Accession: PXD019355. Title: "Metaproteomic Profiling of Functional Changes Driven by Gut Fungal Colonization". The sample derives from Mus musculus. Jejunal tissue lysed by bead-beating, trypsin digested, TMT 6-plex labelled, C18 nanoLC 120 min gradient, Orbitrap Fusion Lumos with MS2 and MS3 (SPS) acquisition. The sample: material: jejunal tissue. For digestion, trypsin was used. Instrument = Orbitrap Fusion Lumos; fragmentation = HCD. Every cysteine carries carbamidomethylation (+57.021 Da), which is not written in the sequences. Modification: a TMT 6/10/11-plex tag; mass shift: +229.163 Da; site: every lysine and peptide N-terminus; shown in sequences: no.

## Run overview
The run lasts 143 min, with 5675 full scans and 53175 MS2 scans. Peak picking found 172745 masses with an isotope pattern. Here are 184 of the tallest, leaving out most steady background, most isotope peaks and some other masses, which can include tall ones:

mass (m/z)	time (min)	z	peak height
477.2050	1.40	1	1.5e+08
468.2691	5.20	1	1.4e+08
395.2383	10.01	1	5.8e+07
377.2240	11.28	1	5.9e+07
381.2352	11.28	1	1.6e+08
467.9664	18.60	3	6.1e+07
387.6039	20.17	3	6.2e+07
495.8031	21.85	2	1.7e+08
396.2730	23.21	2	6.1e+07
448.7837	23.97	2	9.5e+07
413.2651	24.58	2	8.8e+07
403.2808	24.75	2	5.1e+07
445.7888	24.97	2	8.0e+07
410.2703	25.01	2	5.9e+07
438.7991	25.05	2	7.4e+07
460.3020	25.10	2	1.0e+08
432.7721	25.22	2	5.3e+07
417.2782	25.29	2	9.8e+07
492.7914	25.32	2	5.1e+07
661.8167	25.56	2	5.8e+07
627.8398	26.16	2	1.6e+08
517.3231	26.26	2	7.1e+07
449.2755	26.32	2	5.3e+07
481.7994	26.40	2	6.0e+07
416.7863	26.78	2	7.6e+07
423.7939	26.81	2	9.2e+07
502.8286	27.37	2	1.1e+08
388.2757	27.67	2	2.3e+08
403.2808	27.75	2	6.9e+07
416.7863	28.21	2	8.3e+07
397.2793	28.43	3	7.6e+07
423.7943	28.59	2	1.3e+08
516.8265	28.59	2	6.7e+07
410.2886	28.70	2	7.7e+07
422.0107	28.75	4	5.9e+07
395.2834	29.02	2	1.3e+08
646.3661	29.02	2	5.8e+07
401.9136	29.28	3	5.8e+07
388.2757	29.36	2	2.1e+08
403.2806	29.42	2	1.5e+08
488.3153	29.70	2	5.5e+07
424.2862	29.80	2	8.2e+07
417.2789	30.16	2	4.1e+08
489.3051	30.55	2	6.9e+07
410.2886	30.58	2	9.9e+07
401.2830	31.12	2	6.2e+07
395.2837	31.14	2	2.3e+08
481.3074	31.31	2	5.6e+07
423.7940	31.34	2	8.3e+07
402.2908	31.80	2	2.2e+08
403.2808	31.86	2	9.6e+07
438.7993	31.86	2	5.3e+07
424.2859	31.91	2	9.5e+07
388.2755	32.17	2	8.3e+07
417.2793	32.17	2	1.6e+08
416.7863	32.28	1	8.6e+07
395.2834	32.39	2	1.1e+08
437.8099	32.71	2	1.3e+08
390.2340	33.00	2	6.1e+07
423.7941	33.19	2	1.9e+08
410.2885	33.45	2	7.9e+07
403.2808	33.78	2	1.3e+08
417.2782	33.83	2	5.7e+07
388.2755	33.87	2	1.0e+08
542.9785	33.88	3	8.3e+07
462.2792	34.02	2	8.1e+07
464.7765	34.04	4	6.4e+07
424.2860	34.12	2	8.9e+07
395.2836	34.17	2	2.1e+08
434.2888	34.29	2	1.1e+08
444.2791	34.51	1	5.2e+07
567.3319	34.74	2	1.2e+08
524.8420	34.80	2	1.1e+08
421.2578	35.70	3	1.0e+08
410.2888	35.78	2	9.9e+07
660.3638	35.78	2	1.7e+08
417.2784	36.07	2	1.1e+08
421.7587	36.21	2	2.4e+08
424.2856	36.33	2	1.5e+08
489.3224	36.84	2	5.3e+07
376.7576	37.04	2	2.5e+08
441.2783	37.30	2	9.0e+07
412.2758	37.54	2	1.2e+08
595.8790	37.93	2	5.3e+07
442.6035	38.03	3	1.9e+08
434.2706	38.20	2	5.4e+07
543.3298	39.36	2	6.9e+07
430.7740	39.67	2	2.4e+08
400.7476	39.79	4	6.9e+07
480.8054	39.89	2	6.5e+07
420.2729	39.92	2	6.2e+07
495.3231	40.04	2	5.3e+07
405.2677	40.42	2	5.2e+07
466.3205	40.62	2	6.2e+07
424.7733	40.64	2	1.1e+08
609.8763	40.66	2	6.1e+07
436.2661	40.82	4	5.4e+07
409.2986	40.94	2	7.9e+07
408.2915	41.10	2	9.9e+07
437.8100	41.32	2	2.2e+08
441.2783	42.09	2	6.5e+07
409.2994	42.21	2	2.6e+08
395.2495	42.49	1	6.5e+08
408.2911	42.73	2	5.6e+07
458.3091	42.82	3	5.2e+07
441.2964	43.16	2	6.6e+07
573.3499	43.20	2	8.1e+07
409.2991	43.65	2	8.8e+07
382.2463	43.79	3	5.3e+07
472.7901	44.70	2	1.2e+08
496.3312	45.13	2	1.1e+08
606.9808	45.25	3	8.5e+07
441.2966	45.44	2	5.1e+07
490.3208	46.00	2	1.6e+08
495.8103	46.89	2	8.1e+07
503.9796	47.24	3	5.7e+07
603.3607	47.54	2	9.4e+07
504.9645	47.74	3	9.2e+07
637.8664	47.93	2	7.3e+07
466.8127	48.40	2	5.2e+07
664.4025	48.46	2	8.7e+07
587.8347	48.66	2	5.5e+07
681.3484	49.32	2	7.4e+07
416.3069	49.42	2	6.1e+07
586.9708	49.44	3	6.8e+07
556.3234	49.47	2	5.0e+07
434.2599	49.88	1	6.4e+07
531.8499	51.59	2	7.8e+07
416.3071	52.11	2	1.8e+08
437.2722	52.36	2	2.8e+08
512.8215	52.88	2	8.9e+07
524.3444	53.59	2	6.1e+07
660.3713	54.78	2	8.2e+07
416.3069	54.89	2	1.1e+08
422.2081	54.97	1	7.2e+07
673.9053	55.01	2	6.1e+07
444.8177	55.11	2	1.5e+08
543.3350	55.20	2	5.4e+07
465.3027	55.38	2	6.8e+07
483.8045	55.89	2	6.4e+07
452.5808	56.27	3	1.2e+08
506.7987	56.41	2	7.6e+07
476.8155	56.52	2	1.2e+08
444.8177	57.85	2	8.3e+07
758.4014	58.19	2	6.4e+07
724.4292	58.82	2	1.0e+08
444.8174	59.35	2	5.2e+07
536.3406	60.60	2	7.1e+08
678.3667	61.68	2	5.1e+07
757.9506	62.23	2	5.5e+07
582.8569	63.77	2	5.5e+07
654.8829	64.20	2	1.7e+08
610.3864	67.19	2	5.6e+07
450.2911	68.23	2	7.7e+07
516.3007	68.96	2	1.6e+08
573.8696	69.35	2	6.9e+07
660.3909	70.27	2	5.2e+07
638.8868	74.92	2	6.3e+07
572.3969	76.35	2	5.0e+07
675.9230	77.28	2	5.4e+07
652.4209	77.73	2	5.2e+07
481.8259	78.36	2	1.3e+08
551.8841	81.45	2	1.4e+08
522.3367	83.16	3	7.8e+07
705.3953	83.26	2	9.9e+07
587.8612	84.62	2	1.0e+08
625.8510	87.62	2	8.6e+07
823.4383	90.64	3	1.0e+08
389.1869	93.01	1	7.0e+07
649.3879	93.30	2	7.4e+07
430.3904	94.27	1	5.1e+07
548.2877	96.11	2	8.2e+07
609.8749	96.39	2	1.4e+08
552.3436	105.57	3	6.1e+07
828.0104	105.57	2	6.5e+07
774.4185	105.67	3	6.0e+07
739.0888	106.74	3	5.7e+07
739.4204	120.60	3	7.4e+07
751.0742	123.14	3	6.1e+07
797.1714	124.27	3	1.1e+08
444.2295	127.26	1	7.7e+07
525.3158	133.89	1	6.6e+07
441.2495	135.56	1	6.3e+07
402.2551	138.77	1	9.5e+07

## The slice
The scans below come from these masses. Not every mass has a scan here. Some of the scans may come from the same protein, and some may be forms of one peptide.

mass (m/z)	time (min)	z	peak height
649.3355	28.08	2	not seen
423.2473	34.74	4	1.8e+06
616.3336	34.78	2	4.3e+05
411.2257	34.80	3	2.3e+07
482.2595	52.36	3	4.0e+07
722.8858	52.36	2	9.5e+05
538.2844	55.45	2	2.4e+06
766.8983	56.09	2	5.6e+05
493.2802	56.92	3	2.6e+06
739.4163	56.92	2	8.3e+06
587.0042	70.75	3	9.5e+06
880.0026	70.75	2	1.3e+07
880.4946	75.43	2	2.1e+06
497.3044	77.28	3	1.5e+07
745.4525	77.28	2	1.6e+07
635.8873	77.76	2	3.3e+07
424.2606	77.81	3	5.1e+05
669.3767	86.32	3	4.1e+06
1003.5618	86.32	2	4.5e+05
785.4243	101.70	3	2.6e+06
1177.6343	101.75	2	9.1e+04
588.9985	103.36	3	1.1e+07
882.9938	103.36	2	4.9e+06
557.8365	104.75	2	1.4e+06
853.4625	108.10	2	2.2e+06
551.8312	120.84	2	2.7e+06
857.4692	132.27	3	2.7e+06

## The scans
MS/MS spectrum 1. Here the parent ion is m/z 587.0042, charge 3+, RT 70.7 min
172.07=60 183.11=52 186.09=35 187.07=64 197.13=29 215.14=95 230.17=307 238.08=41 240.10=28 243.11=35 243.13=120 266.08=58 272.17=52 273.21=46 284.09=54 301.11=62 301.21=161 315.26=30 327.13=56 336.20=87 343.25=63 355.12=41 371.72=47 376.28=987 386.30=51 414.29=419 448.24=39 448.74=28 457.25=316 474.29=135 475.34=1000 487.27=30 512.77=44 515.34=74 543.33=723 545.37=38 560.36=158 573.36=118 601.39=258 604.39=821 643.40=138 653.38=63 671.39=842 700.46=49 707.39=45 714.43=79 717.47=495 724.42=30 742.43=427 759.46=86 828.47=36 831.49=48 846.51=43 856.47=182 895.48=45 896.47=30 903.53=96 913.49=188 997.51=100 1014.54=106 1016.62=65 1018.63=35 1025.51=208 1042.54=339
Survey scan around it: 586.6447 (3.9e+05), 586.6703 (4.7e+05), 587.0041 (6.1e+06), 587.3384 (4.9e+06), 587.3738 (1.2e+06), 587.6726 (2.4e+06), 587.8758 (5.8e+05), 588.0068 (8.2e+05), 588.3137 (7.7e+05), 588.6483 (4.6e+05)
Fragment ions: 376.28 is y1 +K | 475.34 is y2 +V | 604.39 is y3 +E | 717.47 is y4 +L | 846.51 is y5 +E | 903.53 is y6 +G | 301.21 is b1 +A | 414.29 is b2 +L | 543.33 is b3 +E | 671.39 is b4 +Q | 742.43 is b5 +A | 856.47 is b6 +N | 913.49 is b7 +G | 1042.54 is b8 +E | 653.38 is b4-H2O | 724.42 is b5-H2O | 895.48 is b7-H2O | 896.47 is b7-NH3 | 1025.51 is b8-NH3 | 273.21 is a1 | 386.30 is a2 | 515.34 is a3 | 643.40 is a4 | 714.43 is a5 | 828.47 is a6 | 1014.54 is a8 | 172.07 is int. NG | 186.09 is int. AN | 187.07 is int. GE | 215.14 is int. LE-CO | 243.11 is int. ANG | 243.13 is int. LE | 301.11 is int. NGE | 230.17 is cleaved tag
Match: ALEQANGELEVK (prob. 99%)
Likely also present: LMVPAGK, charge 2, m/z 587.37; its peaks: 474.29 is b2 | 573.36 is b3 | 601.39 is y4 | 700.46 is y5 | 831.49 is y6

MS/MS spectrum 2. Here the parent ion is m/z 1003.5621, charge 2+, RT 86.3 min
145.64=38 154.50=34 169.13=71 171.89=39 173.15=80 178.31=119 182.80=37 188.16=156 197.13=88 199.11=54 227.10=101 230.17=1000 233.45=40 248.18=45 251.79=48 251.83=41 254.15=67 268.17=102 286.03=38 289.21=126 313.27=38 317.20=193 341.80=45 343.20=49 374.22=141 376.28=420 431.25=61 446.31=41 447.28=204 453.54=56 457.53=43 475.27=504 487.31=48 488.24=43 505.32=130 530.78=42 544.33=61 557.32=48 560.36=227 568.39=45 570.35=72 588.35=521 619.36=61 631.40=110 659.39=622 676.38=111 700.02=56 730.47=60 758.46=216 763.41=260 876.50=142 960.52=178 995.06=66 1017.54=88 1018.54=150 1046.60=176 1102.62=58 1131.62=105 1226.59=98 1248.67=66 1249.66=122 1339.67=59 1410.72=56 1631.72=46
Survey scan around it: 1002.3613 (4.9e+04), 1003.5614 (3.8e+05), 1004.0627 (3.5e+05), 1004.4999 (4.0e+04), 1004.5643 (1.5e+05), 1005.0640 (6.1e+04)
Fragment ions: 376.28 is y1 +K | 505.32 is y2 +E | 619.36 is y3 +N | 676.38 is y4 +G | 763.41 is y5 +S | 876.50 is y6 +L | 1046.60 is y8 +GL | 1248.67 is y10 +SD | 317.20 is b1 +S | 374.22 is b2 +G | 475.27 is b3 +T | 588.35 is b4 +L | 659.39 is b5 +A | 758.46 is b6 +V | 960.52 is b8 +SD | 1017.54 is b9 +G | 487.31 is y2-H2O | 570.35 is b4-H2O | 289.21 is a1 | 447.28 is a3 | 560.36 is a4 | 631.40 is a5 | 730.47 is a6 | 343.20 is int. GTLA | 230.17 is cleaved tag
Match: SGTLAVSDGLLSGNEK (prob. 99%)

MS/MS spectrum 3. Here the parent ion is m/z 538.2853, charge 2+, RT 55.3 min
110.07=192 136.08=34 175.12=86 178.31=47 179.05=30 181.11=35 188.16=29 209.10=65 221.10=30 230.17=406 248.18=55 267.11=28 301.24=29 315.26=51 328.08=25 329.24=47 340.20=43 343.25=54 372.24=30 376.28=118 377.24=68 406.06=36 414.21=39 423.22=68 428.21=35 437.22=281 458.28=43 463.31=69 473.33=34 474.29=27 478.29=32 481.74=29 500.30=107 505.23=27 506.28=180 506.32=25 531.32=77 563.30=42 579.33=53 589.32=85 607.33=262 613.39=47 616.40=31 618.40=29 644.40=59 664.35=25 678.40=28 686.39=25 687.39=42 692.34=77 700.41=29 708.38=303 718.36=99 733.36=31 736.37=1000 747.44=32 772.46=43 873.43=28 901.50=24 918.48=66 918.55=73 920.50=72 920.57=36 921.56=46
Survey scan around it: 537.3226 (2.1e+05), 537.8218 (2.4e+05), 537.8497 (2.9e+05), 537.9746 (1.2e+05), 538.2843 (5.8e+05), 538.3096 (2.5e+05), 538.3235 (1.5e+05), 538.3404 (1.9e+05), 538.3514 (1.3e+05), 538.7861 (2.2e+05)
Fragment ions: 340.20 is y3 +HAL | 377.24 is b1 +F | 506.28 is b2 +E | 607.33 is b3 +T | 736.37 is b4 +E | 873.43 is b5 +H | 437.22 is b5++ | 589.32 is b3-H2O | 718.36 is b4-H2O | 428.21 is b5-H2O++ | 478.29 is a2 | 579.33 is a3 | 708.38 is a4 | 181.11 is int. HA-CO | 209.10 is int. HA | 267.11 is int. EH | 110.07 is imm(H) | 230.17 is cleaved tag
Match: FETEHAL (prob. 90%)

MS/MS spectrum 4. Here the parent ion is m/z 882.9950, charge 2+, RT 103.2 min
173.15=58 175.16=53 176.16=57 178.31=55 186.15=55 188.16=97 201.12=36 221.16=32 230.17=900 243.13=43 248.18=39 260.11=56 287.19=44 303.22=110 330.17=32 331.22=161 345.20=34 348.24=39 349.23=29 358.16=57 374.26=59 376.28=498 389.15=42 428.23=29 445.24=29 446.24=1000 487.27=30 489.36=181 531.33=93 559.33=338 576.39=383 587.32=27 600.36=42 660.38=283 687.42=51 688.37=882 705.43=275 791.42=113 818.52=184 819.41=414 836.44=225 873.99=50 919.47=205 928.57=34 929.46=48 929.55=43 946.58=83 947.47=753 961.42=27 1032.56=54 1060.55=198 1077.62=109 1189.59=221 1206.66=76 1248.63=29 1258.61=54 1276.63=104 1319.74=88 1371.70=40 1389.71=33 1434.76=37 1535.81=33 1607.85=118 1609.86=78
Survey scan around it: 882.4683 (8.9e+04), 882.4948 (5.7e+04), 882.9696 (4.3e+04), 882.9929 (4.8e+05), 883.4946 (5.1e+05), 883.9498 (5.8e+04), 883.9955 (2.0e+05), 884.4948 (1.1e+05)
Fragment ions: 376.28 is y1 +K | 489.36 is y2 +L | 576.39 is y3 +S | 705.43 is y4 +E | 818.52 is y5 +I | 946.58 is y6 +Q | 1077.62 is y7 +M | 1206.66 is y8 +E | 1319.74 is y9 +L | 660.38 is y9++ | 1434.76 is y10 +D | 331.22 is b1 +T | 446.24 is b2 +D | 559.33 is b3 +L | 688.37 is b4 +E | 819.41 is b5 +M | 947.47 is b6 +Q | 1060.55 is b7 +I | 1189.59 is b8 +E | 1276.63 is b9 +S | 1389.71 is b10 +L | 687.42 is y4-H2O | 928.57 is y6-H2O | 929.55 is y6-NH3 | 428.23 is b2-H2O | 929.46 is b6-H2O | 1258.61 is b9-H2O | 1371.70 is b10-H2O | 303.22 is a1 | 531.33 is a3 | 791.42 is a5 | 919.47 is a6 | 1032.56 is a7 | 1248.63 is a9 | 873.99 is prec-H2O++ | 201.12 is int. SL | 243.13 is int. LE | 260.11 is int. MQ | 330.17 is int. IES | 358.16 is int. DLE | 389.15 is int. EMQ | 230.17 is cleaved tag
Match: TDLEMQIESLK (prob. 99%)

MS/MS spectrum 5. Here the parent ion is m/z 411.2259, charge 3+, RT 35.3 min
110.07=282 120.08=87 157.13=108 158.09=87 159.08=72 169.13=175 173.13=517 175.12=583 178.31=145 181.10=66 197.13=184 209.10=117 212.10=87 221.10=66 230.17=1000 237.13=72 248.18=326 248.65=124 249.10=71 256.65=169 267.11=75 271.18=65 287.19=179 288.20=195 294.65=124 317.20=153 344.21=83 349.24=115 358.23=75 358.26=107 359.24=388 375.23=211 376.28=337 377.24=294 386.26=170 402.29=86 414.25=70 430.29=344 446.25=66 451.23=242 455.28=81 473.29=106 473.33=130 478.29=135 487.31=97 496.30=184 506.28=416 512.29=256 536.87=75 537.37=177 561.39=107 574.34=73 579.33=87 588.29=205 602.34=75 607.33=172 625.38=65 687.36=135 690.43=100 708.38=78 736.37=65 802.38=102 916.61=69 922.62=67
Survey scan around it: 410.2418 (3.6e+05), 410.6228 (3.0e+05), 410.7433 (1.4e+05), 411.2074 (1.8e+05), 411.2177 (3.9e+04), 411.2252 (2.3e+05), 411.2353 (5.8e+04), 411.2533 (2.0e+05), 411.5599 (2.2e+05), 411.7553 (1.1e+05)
Relative to scan 3, this peptide measures about 156.10 Da heavier. Recurring here: scan 3's b1, b2, b3 and b4. Shifted by that mass: that scan's y3 to 496.30 (y4 here).
Fragment ions: 175.12 is y1 +R | 288.20 is y2 +L | 359.24 is y3 +A | 496.30 is y4 +H | 248.65 is y4++ | 377.24 is b1 +F | 506.28 is b2 +E | 607.33 is b3 +T | 736.37 is b4 +E | 158.09 is y1-NH3 | 271.18 is y2-NH3 | 708.38 is y6-H2O | 349.24 is a1 | 478.29 is a2 | 579.33 is a3 | 451.23 is int. EHAL | 110.07 is imm(H) | 120.08 is imm(F) | 230.17 is cleaved tag
Match: FETEHALR (prob. 99%)

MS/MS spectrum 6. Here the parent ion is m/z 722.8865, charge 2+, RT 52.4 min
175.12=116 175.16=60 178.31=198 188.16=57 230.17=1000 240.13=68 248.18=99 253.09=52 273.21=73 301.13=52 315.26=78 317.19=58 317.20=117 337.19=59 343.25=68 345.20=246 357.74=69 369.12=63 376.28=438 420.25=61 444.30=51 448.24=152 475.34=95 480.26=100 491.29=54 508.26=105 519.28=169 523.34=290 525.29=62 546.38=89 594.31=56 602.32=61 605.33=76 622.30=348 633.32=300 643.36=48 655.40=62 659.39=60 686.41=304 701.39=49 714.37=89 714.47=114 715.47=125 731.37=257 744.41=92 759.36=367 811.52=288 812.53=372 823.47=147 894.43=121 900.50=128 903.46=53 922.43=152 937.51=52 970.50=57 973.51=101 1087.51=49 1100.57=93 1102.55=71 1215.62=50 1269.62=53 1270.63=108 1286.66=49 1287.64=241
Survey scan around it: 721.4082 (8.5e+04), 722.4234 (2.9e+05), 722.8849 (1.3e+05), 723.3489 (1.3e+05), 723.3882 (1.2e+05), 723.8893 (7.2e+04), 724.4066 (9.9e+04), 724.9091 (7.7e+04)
Fragment ions: 376.28 is y1 +K | 523.34 is y2 +F | 686.41 is y3 +Y | 823.47 is y4 +H | 937.51 is y5 +N | 1100.57 is y6 +Y | 345.20 is b1 +D | 508.26 is b2 +Y | 622.30 is b3 +N | 759.36 is b4 +H | 922.43 is b5 +Y | 317.20 is a1 | 480.26 is a2 | 594.31 is a3 | 731.37 is a4 | 894.43 is a5 | 714.37 is prec-NH3++ | 230.17 is cleaved tag
Match: DYNHYFK (prob. 99%)

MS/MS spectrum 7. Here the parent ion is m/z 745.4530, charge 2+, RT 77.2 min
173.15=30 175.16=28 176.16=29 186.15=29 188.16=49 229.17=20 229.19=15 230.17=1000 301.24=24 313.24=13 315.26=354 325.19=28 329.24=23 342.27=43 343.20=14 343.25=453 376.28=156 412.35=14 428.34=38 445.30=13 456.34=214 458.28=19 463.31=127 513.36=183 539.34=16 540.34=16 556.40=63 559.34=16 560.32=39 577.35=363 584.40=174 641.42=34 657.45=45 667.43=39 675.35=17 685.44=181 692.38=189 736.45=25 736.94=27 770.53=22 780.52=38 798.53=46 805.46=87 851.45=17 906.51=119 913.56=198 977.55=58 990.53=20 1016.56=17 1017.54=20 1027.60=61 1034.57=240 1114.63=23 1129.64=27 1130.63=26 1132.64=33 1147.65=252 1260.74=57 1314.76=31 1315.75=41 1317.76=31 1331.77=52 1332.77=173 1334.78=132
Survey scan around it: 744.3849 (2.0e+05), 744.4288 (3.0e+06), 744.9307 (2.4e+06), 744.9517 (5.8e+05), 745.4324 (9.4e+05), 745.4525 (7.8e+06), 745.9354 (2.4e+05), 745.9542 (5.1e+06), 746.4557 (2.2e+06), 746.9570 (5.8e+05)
Fragment ions: 376.28 is y1 +K | 463.31 is y2 +S | 577.35 is y3 +N | 692.38 is y4 +D | 805.46 is y5 +I | 906.51 is y6 +T | 977.55 is y7 +A | 1034.57 is y8 +G | 1147.65 is y9 +L | 343.25 is b1 +I | 456.34 is b2 +L | 513.36 is b3 +G | 584.40 is b4 +A | 685.44 is b5 +T | 798.53 is b6 +I | 913.56 is b7 +D | 1027.60 is b8 +N | 1114.63 is b9 +S | 445.30 is y2-H2O | 559.34 is y3-H2O | 560.32 is y3-NH3 | 675.35 is y4-NH3 | 1016.56 is y8-H2O | 1017.54 is y8-NH3 | 1129.64 is y9-H2O | 1130.63 is y9-NH3 | 667.43 is b5-H2O | 780.52 is b6-H2O | 315.26 is a1 | 428.34 is a2 | 556.40 is a4 | 657.45 is a5 | 770.53 is a6 | 736.45 is prec-H2O++ | 736.94 is prec-NH3++ | 343.20 is int. LGAT | 230.17 is cleaved tag
Match: ILGATIDNSK (prob. 99%)

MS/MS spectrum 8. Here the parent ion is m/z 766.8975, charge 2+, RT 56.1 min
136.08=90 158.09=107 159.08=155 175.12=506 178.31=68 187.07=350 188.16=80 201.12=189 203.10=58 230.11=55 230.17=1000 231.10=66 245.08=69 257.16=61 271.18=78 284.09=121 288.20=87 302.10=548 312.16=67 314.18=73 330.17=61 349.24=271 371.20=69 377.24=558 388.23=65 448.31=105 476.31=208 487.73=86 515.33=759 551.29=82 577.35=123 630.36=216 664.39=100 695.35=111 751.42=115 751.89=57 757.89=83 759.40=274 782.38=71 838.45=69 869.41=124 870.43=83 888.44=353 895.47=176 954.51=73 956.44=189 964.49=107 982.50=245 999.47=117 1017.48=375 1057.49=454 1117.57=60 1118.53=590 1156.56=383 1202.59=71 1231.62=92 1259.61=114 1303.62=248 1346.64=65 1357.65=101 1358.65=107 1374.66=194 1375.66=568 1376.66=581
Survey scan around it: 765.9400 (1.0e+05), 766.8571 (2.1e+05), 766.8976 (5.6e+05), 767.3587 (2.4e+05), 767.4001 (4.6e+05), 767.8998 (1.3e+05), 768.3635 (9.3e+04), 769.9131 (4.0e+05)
Fragment ions: 175.12 is y1 +R | 388.23 is y4 +GGV | 551.29 is y5 +Y | 695.35 is y7 +GS | 782.38 is y8 +S | 869.41 is y9 +S | 956.44 is y10 +S | 1057.49 is y11 +T | 1156.56 is y12 +V | 377.24 is b1 +F | 476.31 is b2 +V | 577.35 is b3 +T | 664.39 is b4 +S | 751.42 is b5 +S | 838.45 is b6 +S | 895.47 is b7 +G | 982.50 is b8 +S | 1202.59 is b10 +YG | 1259.61 is b11 +G | 158.09 is y1-NH3 | 257.16 is y2-NH3 | 314.18 is y3-NH3 | 371.20 is y4-NH3 | 964.49 is b8-H2O | 349.24 is a1 | 448.31 is a2 | 954.51 is a8 | 1231.62 is a11 | 757.89 is prec-H2O++ | 136.08 is imm(Y) | 230.17 is cleaved tag
Match: FVTSSSGSYGGVR (prob. 99%)

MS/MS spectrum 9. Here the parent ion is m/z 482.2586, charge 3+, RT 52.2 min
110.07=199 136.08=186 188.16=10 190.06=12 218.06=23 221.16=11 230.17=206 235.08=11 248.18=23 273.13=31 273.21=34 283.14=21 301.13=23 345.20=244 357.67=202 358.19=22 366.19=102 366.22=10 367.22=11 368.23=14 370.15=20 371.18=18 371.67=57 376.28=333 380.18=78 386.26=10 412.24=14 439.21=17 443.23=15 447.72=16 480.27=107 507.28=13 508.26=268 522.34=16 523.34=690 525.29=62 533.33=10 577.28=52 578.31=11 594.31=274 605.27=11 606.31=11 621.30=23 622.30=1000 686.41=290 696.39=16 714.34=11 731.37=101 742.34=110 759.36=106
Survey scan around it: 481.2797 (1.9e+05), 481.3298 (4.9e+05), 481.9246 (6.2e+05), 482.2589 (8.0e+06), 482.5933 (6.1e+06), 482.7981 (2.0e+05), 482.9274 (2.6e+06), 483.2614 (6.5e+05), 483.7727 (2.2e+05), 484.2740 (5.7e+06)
Same neutral mass as scan 6, at another charge and at about the same time. The peaks in common include that scan's b1, b2, b3, b4, y1, y2 and y3.
Fragment ions: 376.28 is y1 +K | 523.34 is y2 +F | 686.41 is y3 +Y | 412.24 is y4++ +H | 345.20 is b1 +D | 508.26 is b2 +Y | 622.30 is b3 +N | 759.36 is b4 +H | 380.18 is b4++ | 605.27 is b3-NH3 | 742.34 is b4-NH3 | 371.18 is b4-H2O++ | 371.67 is b4-NH3++ | 480.27 is a2 | 594.31 is a3 | 731.37 is a4 | 273.13 is int. HY-CO | 301.13 is int. HY | 110.07 is imm(H) | 136.08 is imm(Y) | 230.17 is cleaved tag
Match: DYNHYFK (prob. 99%)

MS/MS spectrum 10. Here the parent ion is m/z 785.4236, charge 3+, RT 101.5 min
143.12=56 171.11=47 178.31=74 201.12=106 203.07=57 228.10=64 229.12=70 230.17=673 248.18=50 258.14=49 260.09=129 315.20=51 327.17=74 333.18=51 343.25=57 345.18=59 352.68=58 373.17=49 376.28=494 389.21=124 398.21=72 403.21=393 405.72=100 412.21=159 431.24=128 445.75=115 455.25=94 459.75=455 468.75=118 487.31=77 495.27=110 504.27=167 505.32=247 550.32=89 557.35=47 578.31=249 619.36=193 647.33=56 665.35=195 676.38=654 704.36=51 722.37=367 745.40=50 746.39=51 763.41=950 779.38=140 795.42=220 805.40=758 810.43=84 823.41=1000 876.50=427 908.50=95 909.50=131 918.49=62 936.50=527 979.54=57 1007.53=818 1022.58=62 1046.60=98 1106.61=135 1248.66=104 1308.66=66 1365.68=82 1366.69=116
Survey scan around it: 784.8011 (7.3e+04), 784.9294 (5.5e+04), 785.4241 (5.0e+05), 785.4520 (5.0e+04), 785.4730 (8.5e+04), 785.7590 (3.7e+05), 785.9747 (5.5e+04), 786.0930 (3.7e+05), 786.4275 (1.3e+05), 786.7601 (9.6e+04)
Against scan 2, the neutral mass is about 348.14 Da heavier. The peaks in common include scan 2's y1, y2, y3, y4, y5, y6, y8 and y10. Moved by the same mass: that scan's b1 to 665.35 (b5 here), b2 to 722.37 (b6 here), b3 to 823.41 (b7 here), b4 to 936.50 (b8 here), b5 to 1007.53 (b9 here).
Fragment ions: 376.28 is y1 +K | 505.32 is y2 +E | 619.36 is y3 +N | 676.38 is y4 +G | 763.41 is y5 +S | 876.50 is y6 +L | 1046.60 is y8 +GL | 1248.66 is y10 +SD | 431.24 is b3 +GGS | 578.31 is b4 +F | 665.35 is b5 +S | 722.37 is b6 +G | 823.41 is b7 +T | 936.50 is b8 +L | 1007.53 is b9 +A | 1106.61 is b10 +V | 1308.66 is b12 +SD | 1365.68 is b13 +G | 487.31 is y2-H2O | 745.40 is y5-H2O | 746.39 is y5-NH3 | 647.33 is b5-H2O | 704.36 is b6-H2O | 805.40 is b7-H2O | 918.49 is b8-H2O | 550.32 is a4 | 795.42 is a7 | 908.50 is a8 | 979.54 is a9 | 143.12 is int. AV-CO | 171.11 is int. AV | 201.12 is int. LS | 203.07 is int. SD | 258.14 is int. AVS | 260.09 is int. SDG | 373.17 is int. AVSD | 230.17 is cleaved tag | 1366.69 is b13 iso1
Match: GGSFSGTLAVSDGLLSGNEK (prob. 99%)

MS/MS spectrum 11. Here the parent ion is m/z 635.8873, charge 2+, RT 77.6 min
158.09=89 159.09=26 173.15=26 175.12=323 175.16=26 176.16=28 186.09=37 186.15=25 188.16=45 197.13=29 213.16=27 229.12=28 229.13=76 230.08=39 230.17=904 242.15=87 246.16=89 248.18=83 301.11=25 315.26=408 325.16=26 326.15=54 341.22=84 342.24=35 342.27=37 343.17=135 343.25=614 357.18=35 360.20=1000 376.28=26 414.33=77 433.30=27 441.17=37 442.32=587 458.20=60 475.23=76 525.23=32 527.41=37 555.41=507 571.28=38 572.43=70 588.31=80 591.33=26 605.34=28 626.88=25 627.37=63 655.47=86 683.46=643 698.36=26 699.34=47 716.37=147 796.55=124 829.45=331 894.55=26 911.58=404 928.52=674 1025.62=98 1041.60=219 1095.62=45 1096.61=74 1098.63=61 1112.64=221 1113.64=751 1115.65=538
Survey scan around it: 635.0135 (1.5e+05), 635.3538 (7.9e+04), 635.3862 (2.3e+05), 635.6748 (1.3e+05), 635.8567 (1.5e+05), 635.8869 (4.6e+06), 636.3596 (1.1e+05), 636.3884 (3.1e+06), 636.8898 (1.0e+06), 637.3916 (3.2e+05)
Fragment ions: 175.12 is y1 +R | 246.16 is y2 +A | 360.20 is y3 +N | 475.23 is y4 +D | 588.31 is y5 +I | 716.37 is y6 +Q | 829.45 is y7 +L | 928.52 is y8 +V | 343.25 is b1 +I | 442.32 is b2 +V | 555.41 is b3 +L | 683.46 is b4 +Q | 796.55 is b5 +I | 911.58 is b6 +D | 1025.62 is b7 +N | 158.09 is y1-NH3 | 229.13 is y2-NH3 | 343.17 is y3-NH3 | 458.20 is y4-NH3 | 571.28 is y5-NH3 | 698.36 is y6-H2O | 699.34 is y6-NH3 | 894.55 is b6-NH3 | 315.26 is a1 | 414.33 is a2 | 527.41 is a3 | 655.47 is a4 | 626.88 is prec-H2O++ | 627.37 is prec-NH3++ | 186.09 is int. NA | 213.16 is int. VL | 229.12 is int. ID | 230.08 is int. DN | 242.15 is int. LQ | 301.11 is int. DNA | 341.22 is int. VLQ | 357.18 is int. QID | 230.17 is cleaved tag
Match: IVLQIDNAR (prob. 99%)

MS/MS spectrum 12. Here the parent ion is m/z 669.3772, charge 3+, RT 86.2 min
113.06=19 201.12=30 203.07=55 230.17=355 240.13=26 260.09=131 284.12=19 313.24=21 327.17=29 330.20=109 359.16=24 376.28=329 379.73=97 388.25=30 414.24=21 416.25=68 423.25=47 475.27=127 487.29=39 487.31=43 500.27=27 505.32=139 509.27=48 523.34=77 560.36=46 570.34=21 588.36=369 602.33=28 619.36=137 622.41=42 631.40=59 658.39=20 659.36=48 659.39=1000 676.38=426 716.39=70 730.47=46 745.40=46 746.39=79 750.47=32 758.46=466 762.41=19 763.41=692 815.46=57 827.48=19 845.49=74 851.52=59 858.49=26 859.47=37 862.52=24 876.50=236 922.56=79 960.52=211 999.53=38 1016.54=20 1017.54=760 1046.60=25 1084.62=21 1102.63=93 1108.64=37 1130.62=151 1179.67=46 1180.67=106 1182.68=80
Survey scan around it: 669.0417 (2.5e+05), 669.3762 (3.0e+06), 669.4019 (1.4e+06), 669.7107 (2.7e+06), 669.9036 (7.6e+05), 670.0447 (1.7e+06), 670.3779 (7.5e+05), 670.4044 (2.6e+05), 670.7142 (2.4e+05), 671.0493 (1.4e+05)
The same neutral mass as scan 2, in a different charge state and at about the same time. Recurring here: scan 2's b9, y1, y2, y3, y4, y5, y6 and y8.
Fragment ions: 376.28 is y1 +K | 505.32 is y2 +E | 619.36 is y3 +N | 676.38 is y4 +G | 763.41 is y5 +S | 876.50 is y6 +L | 1046.60 is y8 +GL | 475.27 is b3 +SGT | 588.36 is b4 +L | 659.39 is b5 +A | 758.46 is b6 +V | 845.49 is b7 +S | 960.52 is b8 +D | 1017.54 is b9 +G | 1130.62 is b10 +L | 487.31 is y2-H2O | 602.33 is y3-NH3 | 659.36 is y4-NH3 | 745.40 is y5-H2O | 746.39 is y5-NH3 | 858.49 is y6-H2O | 859.47 is y6-NH3 | 570.34 is b4-H2O | 827.48 is b7-H2O | 999.53 is b9-H2O | 560.36 is a4 | 631.40 is a5 | 730.47 is a6 | 1102.63 is a10 | 201.12 is int. LS | 203.07 is int. SD | 260.09 is int. SDG | 359.16 is int. VSDG | 230.17 is cleaved tag
Match: SGTLAVSDGLLSGNEK (prob. 99%)

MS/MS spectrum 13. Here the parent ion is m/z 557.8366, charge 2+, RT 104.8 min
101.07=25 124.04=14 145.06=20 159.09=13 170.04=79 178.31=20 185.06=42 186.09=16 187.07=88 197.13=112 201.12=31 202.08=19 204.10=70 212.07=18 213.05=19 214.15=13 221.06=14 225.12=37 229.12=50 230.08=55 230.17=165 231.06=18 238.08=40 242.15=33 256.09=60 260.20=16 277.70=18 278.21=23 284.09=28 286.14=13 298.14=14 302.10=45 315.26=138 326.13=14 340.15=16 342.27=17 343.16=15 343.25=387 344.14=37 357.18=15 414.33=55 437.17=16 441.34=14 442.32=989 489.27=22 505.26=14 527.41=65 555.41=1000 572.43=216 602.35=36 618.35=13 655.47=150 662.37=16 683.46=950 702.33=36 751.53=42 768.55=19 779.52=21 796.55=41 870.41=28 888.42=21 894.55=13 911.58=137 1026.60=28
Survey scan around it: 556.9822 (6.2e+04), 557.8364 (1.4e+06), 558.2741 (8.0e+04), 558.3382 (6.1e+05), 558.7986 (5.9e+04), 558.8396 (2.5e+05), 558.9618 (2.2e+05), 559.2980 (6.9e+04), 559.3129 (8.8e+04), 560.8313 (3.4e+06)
Compared with scan 11, this peptide measures about 156.10 Da lighter. The peaks in common include scan 11's b1, b2, b3, b4, b5 and b6. Moved by the same mass: scan 11's y3 to 204.10 (y2 here).
Fragment ions: 204.10 is y2 +NA | 343.25 is b1 +I | 442.32 is b2 +V | 555.41 is b3 +L | 683.46 is b4 +Q | 796.55 is b5 +I | 911.58 is b6 +D | 186.09 is y2-H2O | 187.07 is y2-NH3 | 302.10 is y3-NH3 | 779.52 is b5-NH3 | 894.55 is b6-NH3 | 315.26 is a1 | 414.33 is a2 | 527.41 is a3 | 655.47 is a4 | 768.55 is a5 | 201.12 is int. ID-CO | 202.08 is int. DN-CO | 214.15 is int. LQ-CO | 229.12 is int. ID | 230.08 is int. DN | 242.15 is int. LQ | 343.16 is int. IDN | 357.18 is int. QID | 101.07 is imm(Q) | 230.17 is cleaved tag
Match: IVLQIDNA (prob. 99%)

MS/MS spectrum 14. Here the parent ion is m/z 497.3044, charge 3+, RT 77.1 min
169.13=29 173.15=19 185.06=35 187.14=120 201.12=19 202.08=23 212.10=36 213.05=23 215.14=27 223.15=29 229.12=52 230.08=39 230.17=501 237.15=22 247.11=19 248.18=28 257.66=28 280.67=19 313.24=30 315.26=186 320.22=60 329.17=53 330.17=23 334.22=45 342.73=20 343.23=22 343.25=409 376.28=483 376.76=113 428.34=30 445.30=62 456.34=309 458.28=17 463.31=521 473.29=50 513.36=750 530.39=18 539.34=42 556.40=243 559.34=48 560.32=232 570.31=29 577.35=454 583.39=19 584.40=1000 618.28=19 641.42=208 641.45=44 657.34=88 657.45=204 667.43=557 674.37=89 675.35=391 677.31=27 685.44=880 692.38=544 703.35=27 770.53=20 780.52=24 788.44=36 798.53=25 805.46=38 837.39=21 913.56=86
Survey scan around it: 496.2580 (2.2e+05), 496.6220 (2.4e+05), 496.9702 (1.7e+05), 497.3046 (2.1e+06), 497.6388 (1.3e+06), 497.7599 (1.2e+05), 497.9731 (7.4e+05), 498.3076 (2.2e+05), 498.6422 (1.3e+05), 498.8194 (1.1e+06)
Same neutral mass as scan 7, in a different charge state and at about the same time. Recurring here: that scan's b5, b6, b7, y1, y2, y3, y4 and y5.
Fragment ions: 376.28 is y1 +K | 463.31 is y2 +S | 577.35 is y3 +N | 692.38 is y4 +D | 805.46 is y5 +I | 343.25 is b1 +I | 456.34 is b2 +L | 513.36 is b3 +G | 584.40 is b4 +A | 685.44 is b5 +T | 798.53 is b6 +I | 913.56 is b7 +D | 445.30 is y2-H2O | 223.15 is y2-H2O++ | 559.34 is y3-H2O | 560.32 is y3-NH3 | 280.67 is y3-NH3++ | 674.37 is y4-H2O | 675.35 is y4-NH3 | 788.44 is y5-NH3 | 667.43 is b5-H2O | 780.52 is b6-H2O | 315.26 is a1 | 428.34 is a2 | 556.40 is a4 | 657.45 is a5 | 770.53 is a6 | 187.14 is int. TI-CO | 201.12 is int. ID-CO | 202.08 is int. NS | 215.14 is int. TI | 229.12 is int. ID | 230.08 is int. DN | 330.17 is int. TID | 230.17 is cleaved tag
Match: ILGATIDNSK (prob. 99%)

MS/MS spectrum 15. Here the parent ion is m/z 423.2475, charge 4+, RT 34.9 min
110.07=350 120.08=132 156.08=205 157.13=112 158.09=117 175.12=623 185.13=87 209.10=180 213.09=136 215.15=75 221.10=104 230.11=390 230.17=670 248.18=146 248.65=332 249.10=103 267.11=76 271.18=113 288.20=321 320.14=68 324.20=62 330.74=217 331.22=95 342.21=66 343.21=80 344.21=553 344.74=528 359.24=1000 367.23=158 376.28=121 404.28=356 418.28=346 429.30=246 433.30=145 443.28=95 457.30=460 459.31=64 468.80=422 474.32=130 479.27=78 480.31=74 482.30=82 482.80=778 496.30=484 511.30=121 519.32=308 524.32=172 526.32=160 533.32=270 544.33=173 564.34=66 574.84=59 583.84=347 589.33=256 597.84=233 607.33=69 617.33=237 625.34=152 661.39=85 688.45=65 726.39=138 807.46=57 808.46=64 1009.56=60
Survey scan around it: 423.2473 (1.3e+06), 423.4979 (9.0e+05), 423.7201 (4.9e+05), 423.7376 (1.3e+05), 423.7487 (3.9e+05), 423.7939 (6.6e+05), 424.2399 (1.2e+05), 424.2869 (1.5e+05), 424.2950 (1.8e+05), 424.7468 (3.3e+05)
Relative to scan 5, the neutral mass is about 458.31 Da heavier. The peaks in common include that scan's y1, y2, y3, y4 and y4++.
Fragment ions: 175.12 is y1 +R | 288.20 is y2 +L | 359.24 is y3 +A | 496.30 is y4 +H | 248.65 is y4++ | 625.34 is y5 +E | 726.39 is y6 +T | 331.22 is b1 +T | 344.74 is b2++ +K | 418.28 is b3++ +F | 482.80 is b4++ +E | 533.32 is b5++ +T | 597.84 is b6++ +E | 158.09 is y1-NH3 | 271.18 is y2-NH3 | 342.21 is y3-NH3 | 479.27 is y4-NH3 | 607.33 is y5-H2O | 524.32 is b5-H2O++ | 589.33 is b6-NH3++ | 157.13 is int. AL-CO | 185.13 is int. AL | 209.10 is int. HA | 249.10 is int. EH-H2O | 267.11 is int. EH | 110.07 is imm(H) | 120.08 is imm(F) | 230.17 is cleaved tag
Match: TKFETEHALR (prob. 99%)

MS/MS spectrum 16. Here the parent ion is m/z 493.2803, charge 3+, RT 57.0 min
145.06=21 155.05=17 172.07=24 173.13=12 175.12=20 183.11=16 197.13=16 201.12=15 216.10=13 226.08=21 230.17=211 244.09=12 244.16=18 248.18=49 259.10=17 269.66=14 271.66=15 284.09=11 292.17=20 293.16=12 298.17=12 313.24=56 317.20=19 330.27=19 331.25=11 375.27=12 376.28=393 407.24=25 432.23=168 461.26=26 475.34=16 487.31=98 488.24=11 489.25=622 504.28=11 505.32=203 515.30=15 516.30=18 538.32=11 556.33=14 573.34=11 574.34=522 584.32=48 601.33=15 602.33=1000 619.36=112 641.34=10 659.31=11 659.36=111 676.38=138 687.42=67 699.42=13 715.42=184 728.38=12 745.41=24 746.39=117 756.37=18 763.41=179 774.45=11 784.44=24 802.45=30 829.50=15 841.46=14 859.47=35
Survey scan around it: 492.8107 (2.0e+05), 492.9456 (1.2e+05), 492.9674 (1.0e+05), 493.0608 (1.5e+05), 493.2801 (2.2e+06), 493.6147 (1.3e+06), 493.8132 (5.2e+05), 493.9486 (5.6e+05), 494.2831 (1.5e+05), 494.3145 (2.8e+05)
Compared with scan 2, the neutral mass is about 528.29 Da lighter. Shared peaks include that scan's b1, y1, y2, y3, y4 and y5. Shifted by that mass: scan 2's b8 to 432.23 (b2 here), b9 to 489.25 (b3 here).
Fragment ions: 376.28 is y1 +K | 505.32 is y2 +E | 619.36 is y3 +N | 676.38 is y4 +G | 763.41 is y5 +S | 317.20 is b1 +S | 432.23 is b2 +D | 489.25 is b3 +G | 602.33 is b4 +L | 715.42 is b5 +L | 802.45 is b6 +S | 859.47 is b7 +G | 487.31 is y2-H2O | 244.16 is y2-H2O++ | 659.36 is y4-NH3 | 745.41 is y5-H2O | 746.39 is y5-NH3 | 584.32 is b4-H2O | 784.44 is b6-H2O | 841.46 is b7-H2O | 461.26 is a3 | 574.34 is a4 | 687.42 is a5 | 774.45 is a6 | 145.06 is int. SG | 172.07 is int. GN | 173.13 is int. LS-CO | 183.11 is int. LS-H2O | 201.12 is int. LS | 216.10 is int. NE-CO | 226.08 is int. NE-H2O | 244.09 is int. NE | 259.10 is int. SGN | 230.17 is cleaved tag
Match: SDGLLSGNEK (prob. 99%)

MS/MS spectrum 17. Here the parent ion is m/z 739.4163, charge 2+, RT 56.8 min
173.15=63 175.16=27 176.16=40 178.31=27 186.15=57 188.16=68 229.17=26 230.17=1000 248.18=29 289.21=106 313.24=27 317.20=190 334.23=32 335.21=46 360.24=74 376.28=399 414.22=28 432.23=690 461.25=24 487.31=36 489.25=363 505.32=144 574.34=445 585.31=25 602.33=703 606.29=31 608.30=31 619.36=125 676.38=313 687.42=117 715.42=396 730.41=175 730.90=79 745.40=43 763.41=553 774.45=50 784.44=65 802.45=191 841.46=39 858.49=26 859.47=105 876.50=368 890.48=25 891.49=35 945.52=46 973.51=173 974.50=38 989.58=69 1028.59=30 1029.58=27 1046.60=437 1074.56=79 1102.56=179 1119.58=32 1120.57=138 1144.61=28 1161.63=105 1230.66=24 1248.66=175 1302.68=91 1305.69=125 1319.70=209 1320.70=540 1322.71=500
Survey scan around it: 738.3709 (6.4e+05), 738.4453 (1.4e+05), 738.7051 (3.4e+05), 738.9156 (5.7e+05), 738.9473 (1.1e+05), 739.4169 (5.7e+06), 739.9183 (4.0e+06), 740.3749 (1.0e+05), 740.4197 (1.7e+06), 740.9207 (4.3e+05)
Same neutral mass as scan 16, in a different charge state and at about the same time. Recurring here: that scan's b5, b6, b7, y1, y2, y3, y4 and y5.
Fragment ions: 376.28 is y1 +K | 505.32 is y2 +E | 619.36 is y3 +N | 676.38 is y4 +G | 763.41 is y5 +S | 876.50 is y6 +L | 989.58 is y7 +L | 1046.60 is y8 +G | 1161.63 is y9 +D | 317.20 is b1 +S | 432.23 is b2 +D | 489.25 is b3 +G | 602.33 is b4 +L | 715.42 is b5 +L | 802.45 is b6 +S | 859.47 is b7 +G | 973.51 is b8 +N | 1102.56 is b9 +E | 487.31 is y2-H2O | 745.40 is y5-H2O | 858.49 is y6-H2O | 1028.59 is y8-H2O | 1029.58 is y8-NH3 | 1144.61 is y9-NH3 | 414.22 is b2-H2O | 784.44 is b6-H2O | 841.46 is b7-H2O | 289.21 is a1 | 461.25 is a3 | 574.34 is a4 | 687.42 is a5 | 774.45 is a6 | 945.52 is a8 | 1074.56 is a9 | 730.41 is prec-H2O++ | 730.90 is prec-NH3++ | 230.17 is cleaved tag
Match: SDGLLSGNEK (prob. 99%)

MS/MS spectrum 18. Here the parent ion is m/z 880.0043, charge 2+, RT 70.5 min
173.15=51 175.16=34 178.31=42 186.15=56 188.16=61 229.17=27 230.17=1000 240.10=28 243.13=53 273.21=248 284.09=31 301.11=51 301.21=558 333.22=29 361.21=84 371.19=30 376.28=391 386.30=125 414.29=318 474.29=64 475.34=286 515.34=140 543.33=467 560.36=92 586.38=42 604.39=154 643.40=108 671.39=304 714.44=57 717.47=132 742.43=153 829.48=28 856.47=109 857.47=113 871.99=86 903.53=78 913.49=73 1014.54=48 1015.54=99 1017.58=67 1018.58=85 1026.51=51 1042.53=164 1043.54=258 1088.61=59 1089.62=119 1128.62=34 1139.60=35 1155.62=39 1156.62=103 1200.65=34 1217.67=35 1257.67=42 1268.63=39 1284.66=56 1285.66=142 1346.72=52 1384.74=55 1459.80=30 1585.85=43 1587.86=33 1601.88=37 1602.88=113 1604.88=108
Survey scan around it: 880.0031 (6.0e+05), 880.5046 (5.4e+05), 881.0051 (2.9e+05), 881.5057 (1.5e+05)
The same neutral mass as scan 1, in a different charge state and at about the same time. Recurring here: scan 1's b6, b7, b8, y1, y2, y3, y4 and y6.
Fragment ions: 376.28 is y1 +K | 475.34 is y2 +V | 604.39 is y3 +E | 717.47 is y4 +L | 903.53 is y6 +GE | 1017.58 is y7 +N | 1088.61 is y8 +A | 301.21 is b1 +A | 414.29 is b2 +L | 543.33 is b3 +E | 671.39 is b4 +Q | 742.43 is b5 +A | 856.47 is b6 +N | 913.49 is b7 +G | 1042.53 is b8 +E | 1155.62 is b9 +L | 1284.66 is b10 +E | 586.38 is y3-H2O | 829.48 is y5-NH3 | 273.21 is a1 | 386.30 is a2 | 515.34 is a3 | 643.40 is a4 | 714.44 is a5 | 1014.54 is a8 | 243.13 is int. LE | 301.11 is int. NGE | 371.19 is int. LEQ | 230.17 is cleaved tag | 857.47 is b6 iso1 | 1018.58 is y7 iso1
Match: ALEQANGELEVK (prob. 99%)

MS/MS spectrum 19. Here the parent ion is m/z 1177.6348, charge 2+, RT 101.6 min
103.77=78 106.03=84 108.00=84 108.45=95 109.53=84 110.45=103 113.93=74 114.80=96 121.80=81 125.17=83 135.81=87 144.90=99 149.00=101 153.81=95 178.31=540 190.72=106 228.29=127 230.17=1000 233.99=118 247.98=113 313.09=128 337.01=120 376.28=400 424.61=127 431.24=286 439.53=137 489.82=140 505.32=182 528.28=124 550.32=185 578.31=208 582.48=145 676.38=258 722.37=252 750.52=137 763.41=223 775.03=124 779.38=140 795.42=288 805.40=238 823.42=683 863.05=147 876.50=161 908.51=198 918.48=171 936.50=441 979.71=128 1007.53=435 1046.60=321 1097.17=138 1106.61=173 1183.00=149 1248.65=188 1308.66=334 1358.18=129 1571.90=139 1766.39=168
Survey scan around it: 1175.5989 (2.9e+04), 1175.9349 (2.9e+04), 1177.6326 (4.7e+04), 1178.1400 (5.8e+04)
The same neutral mass as scan 10, at another charge and at about the same time. Shared peaks include that scan's b12, y1, y2, y4, y5, y6, y8 and y10.
Fragment ions: 376.28 is y1 +K | 505.32 is y2 +E | 676.38 is y4 +GN | 763.41 is y5 +S | 876.50 is y6 +L | 1046.60 is y8 +GL | 1248.65 is y10 +SD | 431.24 is b3 +GGS | 578.31 is b4 +F | 722.37 is b6 +SG | 823.42 is b7 +T | 936.50 is b8 +L | 1007.53 is b9 +A | 1106.61 is b10 +V | 1308.66 is b12 +SD | 805.40 is b7-H2O | 918.48 is b8-H2O | 550.32 is a4 | 795.42 is a7 | 908.51 is a8 | 230.17 is cleaved tag
Match: GGSFSGTLAVSDGLLSGNEK (prob. 99%)

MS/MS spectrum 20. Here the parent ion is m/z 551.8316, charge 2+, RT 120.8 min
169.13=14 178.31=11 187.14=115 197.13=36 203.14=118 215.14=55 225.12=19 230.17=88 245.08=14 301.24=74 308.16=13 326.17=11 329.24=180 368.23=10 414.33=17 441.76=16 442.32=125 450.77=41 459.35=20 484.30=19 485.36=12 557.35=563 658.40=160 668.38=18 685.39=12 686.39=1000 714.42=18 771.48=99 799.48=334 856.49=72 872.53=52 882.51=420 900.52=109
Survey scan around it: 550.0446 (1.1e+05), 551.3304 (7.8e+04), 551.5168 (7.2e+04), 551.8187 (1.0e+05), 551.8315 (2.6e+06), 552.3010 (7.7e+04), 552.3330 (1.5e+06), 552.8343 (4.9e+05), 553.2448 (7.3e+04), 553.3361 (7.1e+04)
Fragment ions: 203.14 is y2 +LA | 329.24 is b1 +V | 442.32 is b2 +L | 557.35 is b3 +D | 686.39 is b4 +E | 799.48 is b5 +L | 900.52 is b6 +T | 668.38 is b4-H2O | 882.51 is b6-H2O | 301.24 is a1 | 414.33 is a2 | 658.40 is a4 | 771.48 is a5 | 872.53 is a6 | 187.14 is int. LT-CO | 197.13 is int. LT-H2O | 215.14 is int. LT | 245.08 is int. DE | 230.17 is cleaved tag
Match: VLDELTLA (prob. 99%)

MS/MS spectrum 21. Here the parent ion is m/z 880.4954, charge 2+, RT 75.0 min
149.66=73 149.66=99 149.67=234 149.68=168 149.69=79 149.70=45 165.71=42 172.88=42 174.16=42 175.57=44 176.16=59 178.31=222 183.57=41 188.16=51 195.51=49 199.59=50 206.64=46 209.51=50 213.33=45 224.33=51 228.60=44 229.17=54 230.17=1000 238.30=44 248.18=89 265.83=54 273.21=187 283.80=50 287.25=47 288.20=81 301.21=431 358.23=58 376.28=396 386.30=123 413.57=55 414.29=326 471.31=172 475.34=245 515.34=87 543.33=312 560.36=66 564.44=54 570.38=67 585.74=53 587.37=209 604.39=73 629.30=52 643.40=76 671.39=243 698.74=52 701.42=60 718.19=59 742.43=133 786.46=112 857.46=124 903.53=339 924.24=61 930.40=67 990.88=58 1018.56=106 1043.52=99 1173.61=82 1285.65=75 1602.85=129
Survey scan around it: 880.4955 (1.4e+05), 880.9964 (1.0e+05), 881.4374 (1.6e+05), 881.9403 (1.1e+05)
Compared with scan 18, this peptide measures about 0.98 Da heavier. Recurring here: that scan's b2, b3, b4, b5, y1, y2, y3 and y6. Moved by the same mass: that scan's b6 to 857.46, b8 to 1043.52, b10 to 1285.65, y7 to 1018.56.
Fragment ions: 376.28 is y1 +K | 475.34 is y2 +V | 604.39 is y3 +E | 903.53 is y6 +GEL | 1018.56 is y7 +N[+0.9840] | 301.21 is b1 +A | 414.29 is b2 +L | 543.33 is b3 +E | 671.39 is b4 +Q | 742.43 is b5 +A | 857.46 is b6 +N[+0.9840] | 1043.52 is b8 +GE | 1285.65 is b10 +LE | 273.21 is a1 | 386.30 is a2 | 515.34 is a3 | 643.40 is a4 | 230.17 is cleaved tag
Match: ALEQAN[+0.9840]GELEVK (prob. 99%)

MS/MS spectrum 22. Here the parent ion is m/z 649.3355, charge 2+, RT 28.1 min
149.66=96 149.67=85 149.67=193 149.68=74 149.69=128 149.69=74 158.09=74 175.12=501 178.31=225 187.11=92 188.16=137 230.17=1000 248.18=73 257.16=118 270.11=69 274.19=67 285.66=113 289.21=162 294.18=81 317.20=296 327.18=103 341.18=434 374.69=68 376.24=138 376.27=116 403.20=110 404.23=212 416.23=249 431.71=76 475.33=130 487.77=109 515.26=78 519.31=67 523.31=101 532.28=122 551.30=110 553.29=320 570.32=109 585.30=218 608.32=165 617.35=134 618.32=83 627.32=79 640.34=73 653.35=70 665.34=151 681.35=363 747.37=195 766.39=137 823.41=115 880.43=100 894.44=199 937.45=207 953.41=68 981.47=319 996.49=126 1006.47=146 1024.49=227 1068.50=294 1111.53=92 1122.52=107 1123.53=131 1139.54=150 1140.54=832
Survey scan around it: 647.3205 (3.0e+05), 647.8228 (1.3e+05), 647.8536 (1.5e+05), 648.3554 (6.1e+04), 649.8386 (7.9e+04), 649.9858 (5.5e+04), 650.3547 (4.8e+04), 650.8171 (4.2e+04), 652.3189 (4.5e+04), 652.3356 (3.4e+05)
Fragment ions: 175.12 is y1 +R | 274.19 is y2 +V | 532.28 is y6 | 747.37 is y9 +GGT | 894.44 is y10 +F | 981.47 is y11 +S | 317.20 is b1 +S | 404.23 is b2 +S | 551.30 is b3 +F | 608.32 is b4 +G | 665.34 is b5 +G | 766.39 is b6 +T | 823.41 is b7 +G | 880.43 is b8 +G | 937.45 is b9 +G | 1024.49 is b10 +S | 158.09 is y1-NH3 | 257.16 is y2-NH3 | 515.26 is y6-NH3 | 1006.47 is b10-H2O | 289.21 is a1 | 376.24 is a2 | 523.31 is a3 | 996.49 is a10 | 640.34 is prec-H2O++ | 230.17 is cleaved tag
Match: SSFGGTGGGSVR (prob. 99%)

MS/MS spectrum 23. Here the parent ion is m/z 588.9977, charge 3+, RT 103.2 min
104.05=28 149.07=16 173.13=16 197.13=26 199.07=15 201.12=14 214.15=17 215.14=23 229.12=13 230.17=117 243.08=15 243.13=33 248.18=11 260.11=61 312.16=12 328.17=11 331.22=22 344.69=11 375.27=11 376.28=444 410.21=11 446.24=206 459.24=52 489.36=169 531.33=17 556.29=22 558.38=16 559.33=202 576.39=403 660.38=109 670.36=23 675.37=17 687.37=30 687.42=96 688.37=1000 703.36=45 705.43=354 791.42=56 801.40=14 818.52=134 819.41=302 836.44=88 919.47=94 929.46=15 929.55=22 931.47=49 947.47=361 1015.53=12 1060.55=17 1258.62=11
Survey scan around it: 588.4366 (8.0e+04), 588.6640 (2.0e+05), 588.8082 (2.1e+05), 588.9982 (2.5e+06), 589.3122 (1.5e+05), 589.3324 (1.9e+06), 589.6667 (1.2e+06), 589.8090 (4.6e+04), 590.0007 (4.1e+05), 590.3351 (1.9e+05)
Same neutral mass as scan 4, at another charge and at about the same time. Shared peaks include that scan's b6, b7, y1, y2, y3, y4, y5 and y9++.
Fragment ions: 376.28 is y1 +K | 489.36 is y2 +L | 576.39 is y3 +S | 705.43 is y4 +E | 818.52 is y5 +I | 660.38 is y9++ | 331.22 is b1 +T | 446.24 is b2 +D | 559.33 is b3 +L | 688.37 is b4 +E | 819.41 is b5 +M | 947.47 is b6 +Q | 1060.55 is b7 +I | 558.38 is y3-H2O | 687.42 is y4-H2O | 929.55 is y6-NH3 | 670.36 is b4-H2O | 801.40 is b5-H2O | 929.46 is b6-H2O | 1258.62 is b9-H2O | 531.33 is a3 | 791.42 is a5 | 919.47 is a6 | 173.13 is int. SL-CO | 201.12 is int. SL | 215.14 is int. LE-CO | 229.12 is int. DL | 243.13 is int. LE | 260.11 is int. MQ | 104.05 is imm(M) | 230.17 is cleaved tag
Match: TDLEMQIESLK (prob. 99%)

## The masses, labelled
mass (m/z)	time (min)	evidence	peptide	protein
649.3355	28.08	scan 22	SSFGGTGGGSVR	Krt19 (or a close relative)
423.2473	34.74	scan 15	TKFETEHALR	Krt19 (or a close relative)
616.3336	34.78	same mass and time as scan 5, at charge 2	FETEHALR	Krt19 (or a close relative)
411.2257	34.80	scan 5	FETEHALR	Krt19 (or a close relative)
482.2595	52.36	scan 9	DYNHYFK	Krt19 (or a close relative)
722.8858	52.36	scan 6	DYNHYFK	Krt19 (or a close relative)
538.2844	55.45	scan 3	FETEHAL	Krt19 (or a close relative)
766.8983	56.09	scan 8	FVTSSSGSYGGVR	Krt19 (or a close relative)
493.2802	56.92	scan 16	SDGLLSGNEK	Krt19 (or a close relative)
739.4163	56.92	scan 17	SDGLLSGNEK	Krt19 (or a close relative)
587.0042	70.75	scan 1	ALEQANGELEVK	Krt19 (or a close relative)
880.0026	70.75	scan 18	ALEQANGELEVK	Krt19 (or a close relative)
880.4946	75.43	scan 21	ALEQAN[+0.9840]GELEVK	Krt19 (or a close relative)
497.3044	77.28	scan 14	ILGATIDNSK	Krt19 (or a close relative)
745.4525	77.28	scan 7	ILGATIDNSK	Krt19 (or a close relative)
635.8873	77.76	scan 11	IVLQIDNAR	Krt19 (or a close relative)
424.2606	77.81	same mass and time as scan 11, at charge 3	IVLQIDNAR	Krt19 (or a close relative)
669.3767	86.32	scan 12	SGTLAVSDGLLSGNEK	Krt19 (or a close relative)
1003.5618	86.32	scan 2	SGTLAVSDGLLSGNEK	Krt19 (or a close relative)
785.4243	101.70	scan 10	GGSFSGTLAVSDGLLSGNEK	Krt19 (or a close relative)
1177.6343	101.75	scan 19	GGSFSGTLAVSDGLLSGNEK	Krt19 (or a close relative)
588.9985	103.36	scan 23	TDLEMQIESLK	Krt19 (or a close relative)
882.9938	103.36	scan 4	TDLEMQIESLK	Krt19 (or a close relative)
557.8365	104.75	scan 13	IVLQIDNA	Krt19 (or a close relative)
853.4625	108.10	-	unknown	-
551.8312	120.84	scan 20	VLDELTLA	Krt19 (or a close relative)
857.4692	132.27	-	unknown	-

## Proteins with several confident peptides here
- Scans 1, 2, 3, 4, 5, 6, 7, 8, 9, 10, 11, 12, 13, 14, 15, 16, 17, 18, 19, 20, 21, 22 and 23: 15 peptides of Keratin, type I cytoskeletal 19 (Krt19, P19001). These scans cover residues 13-24, 52-84, 103-114, 129-135, 144-162, 170-179, 192-199 and 201-211 of its 403 residues. 3 of the peptides could also come from a close relative.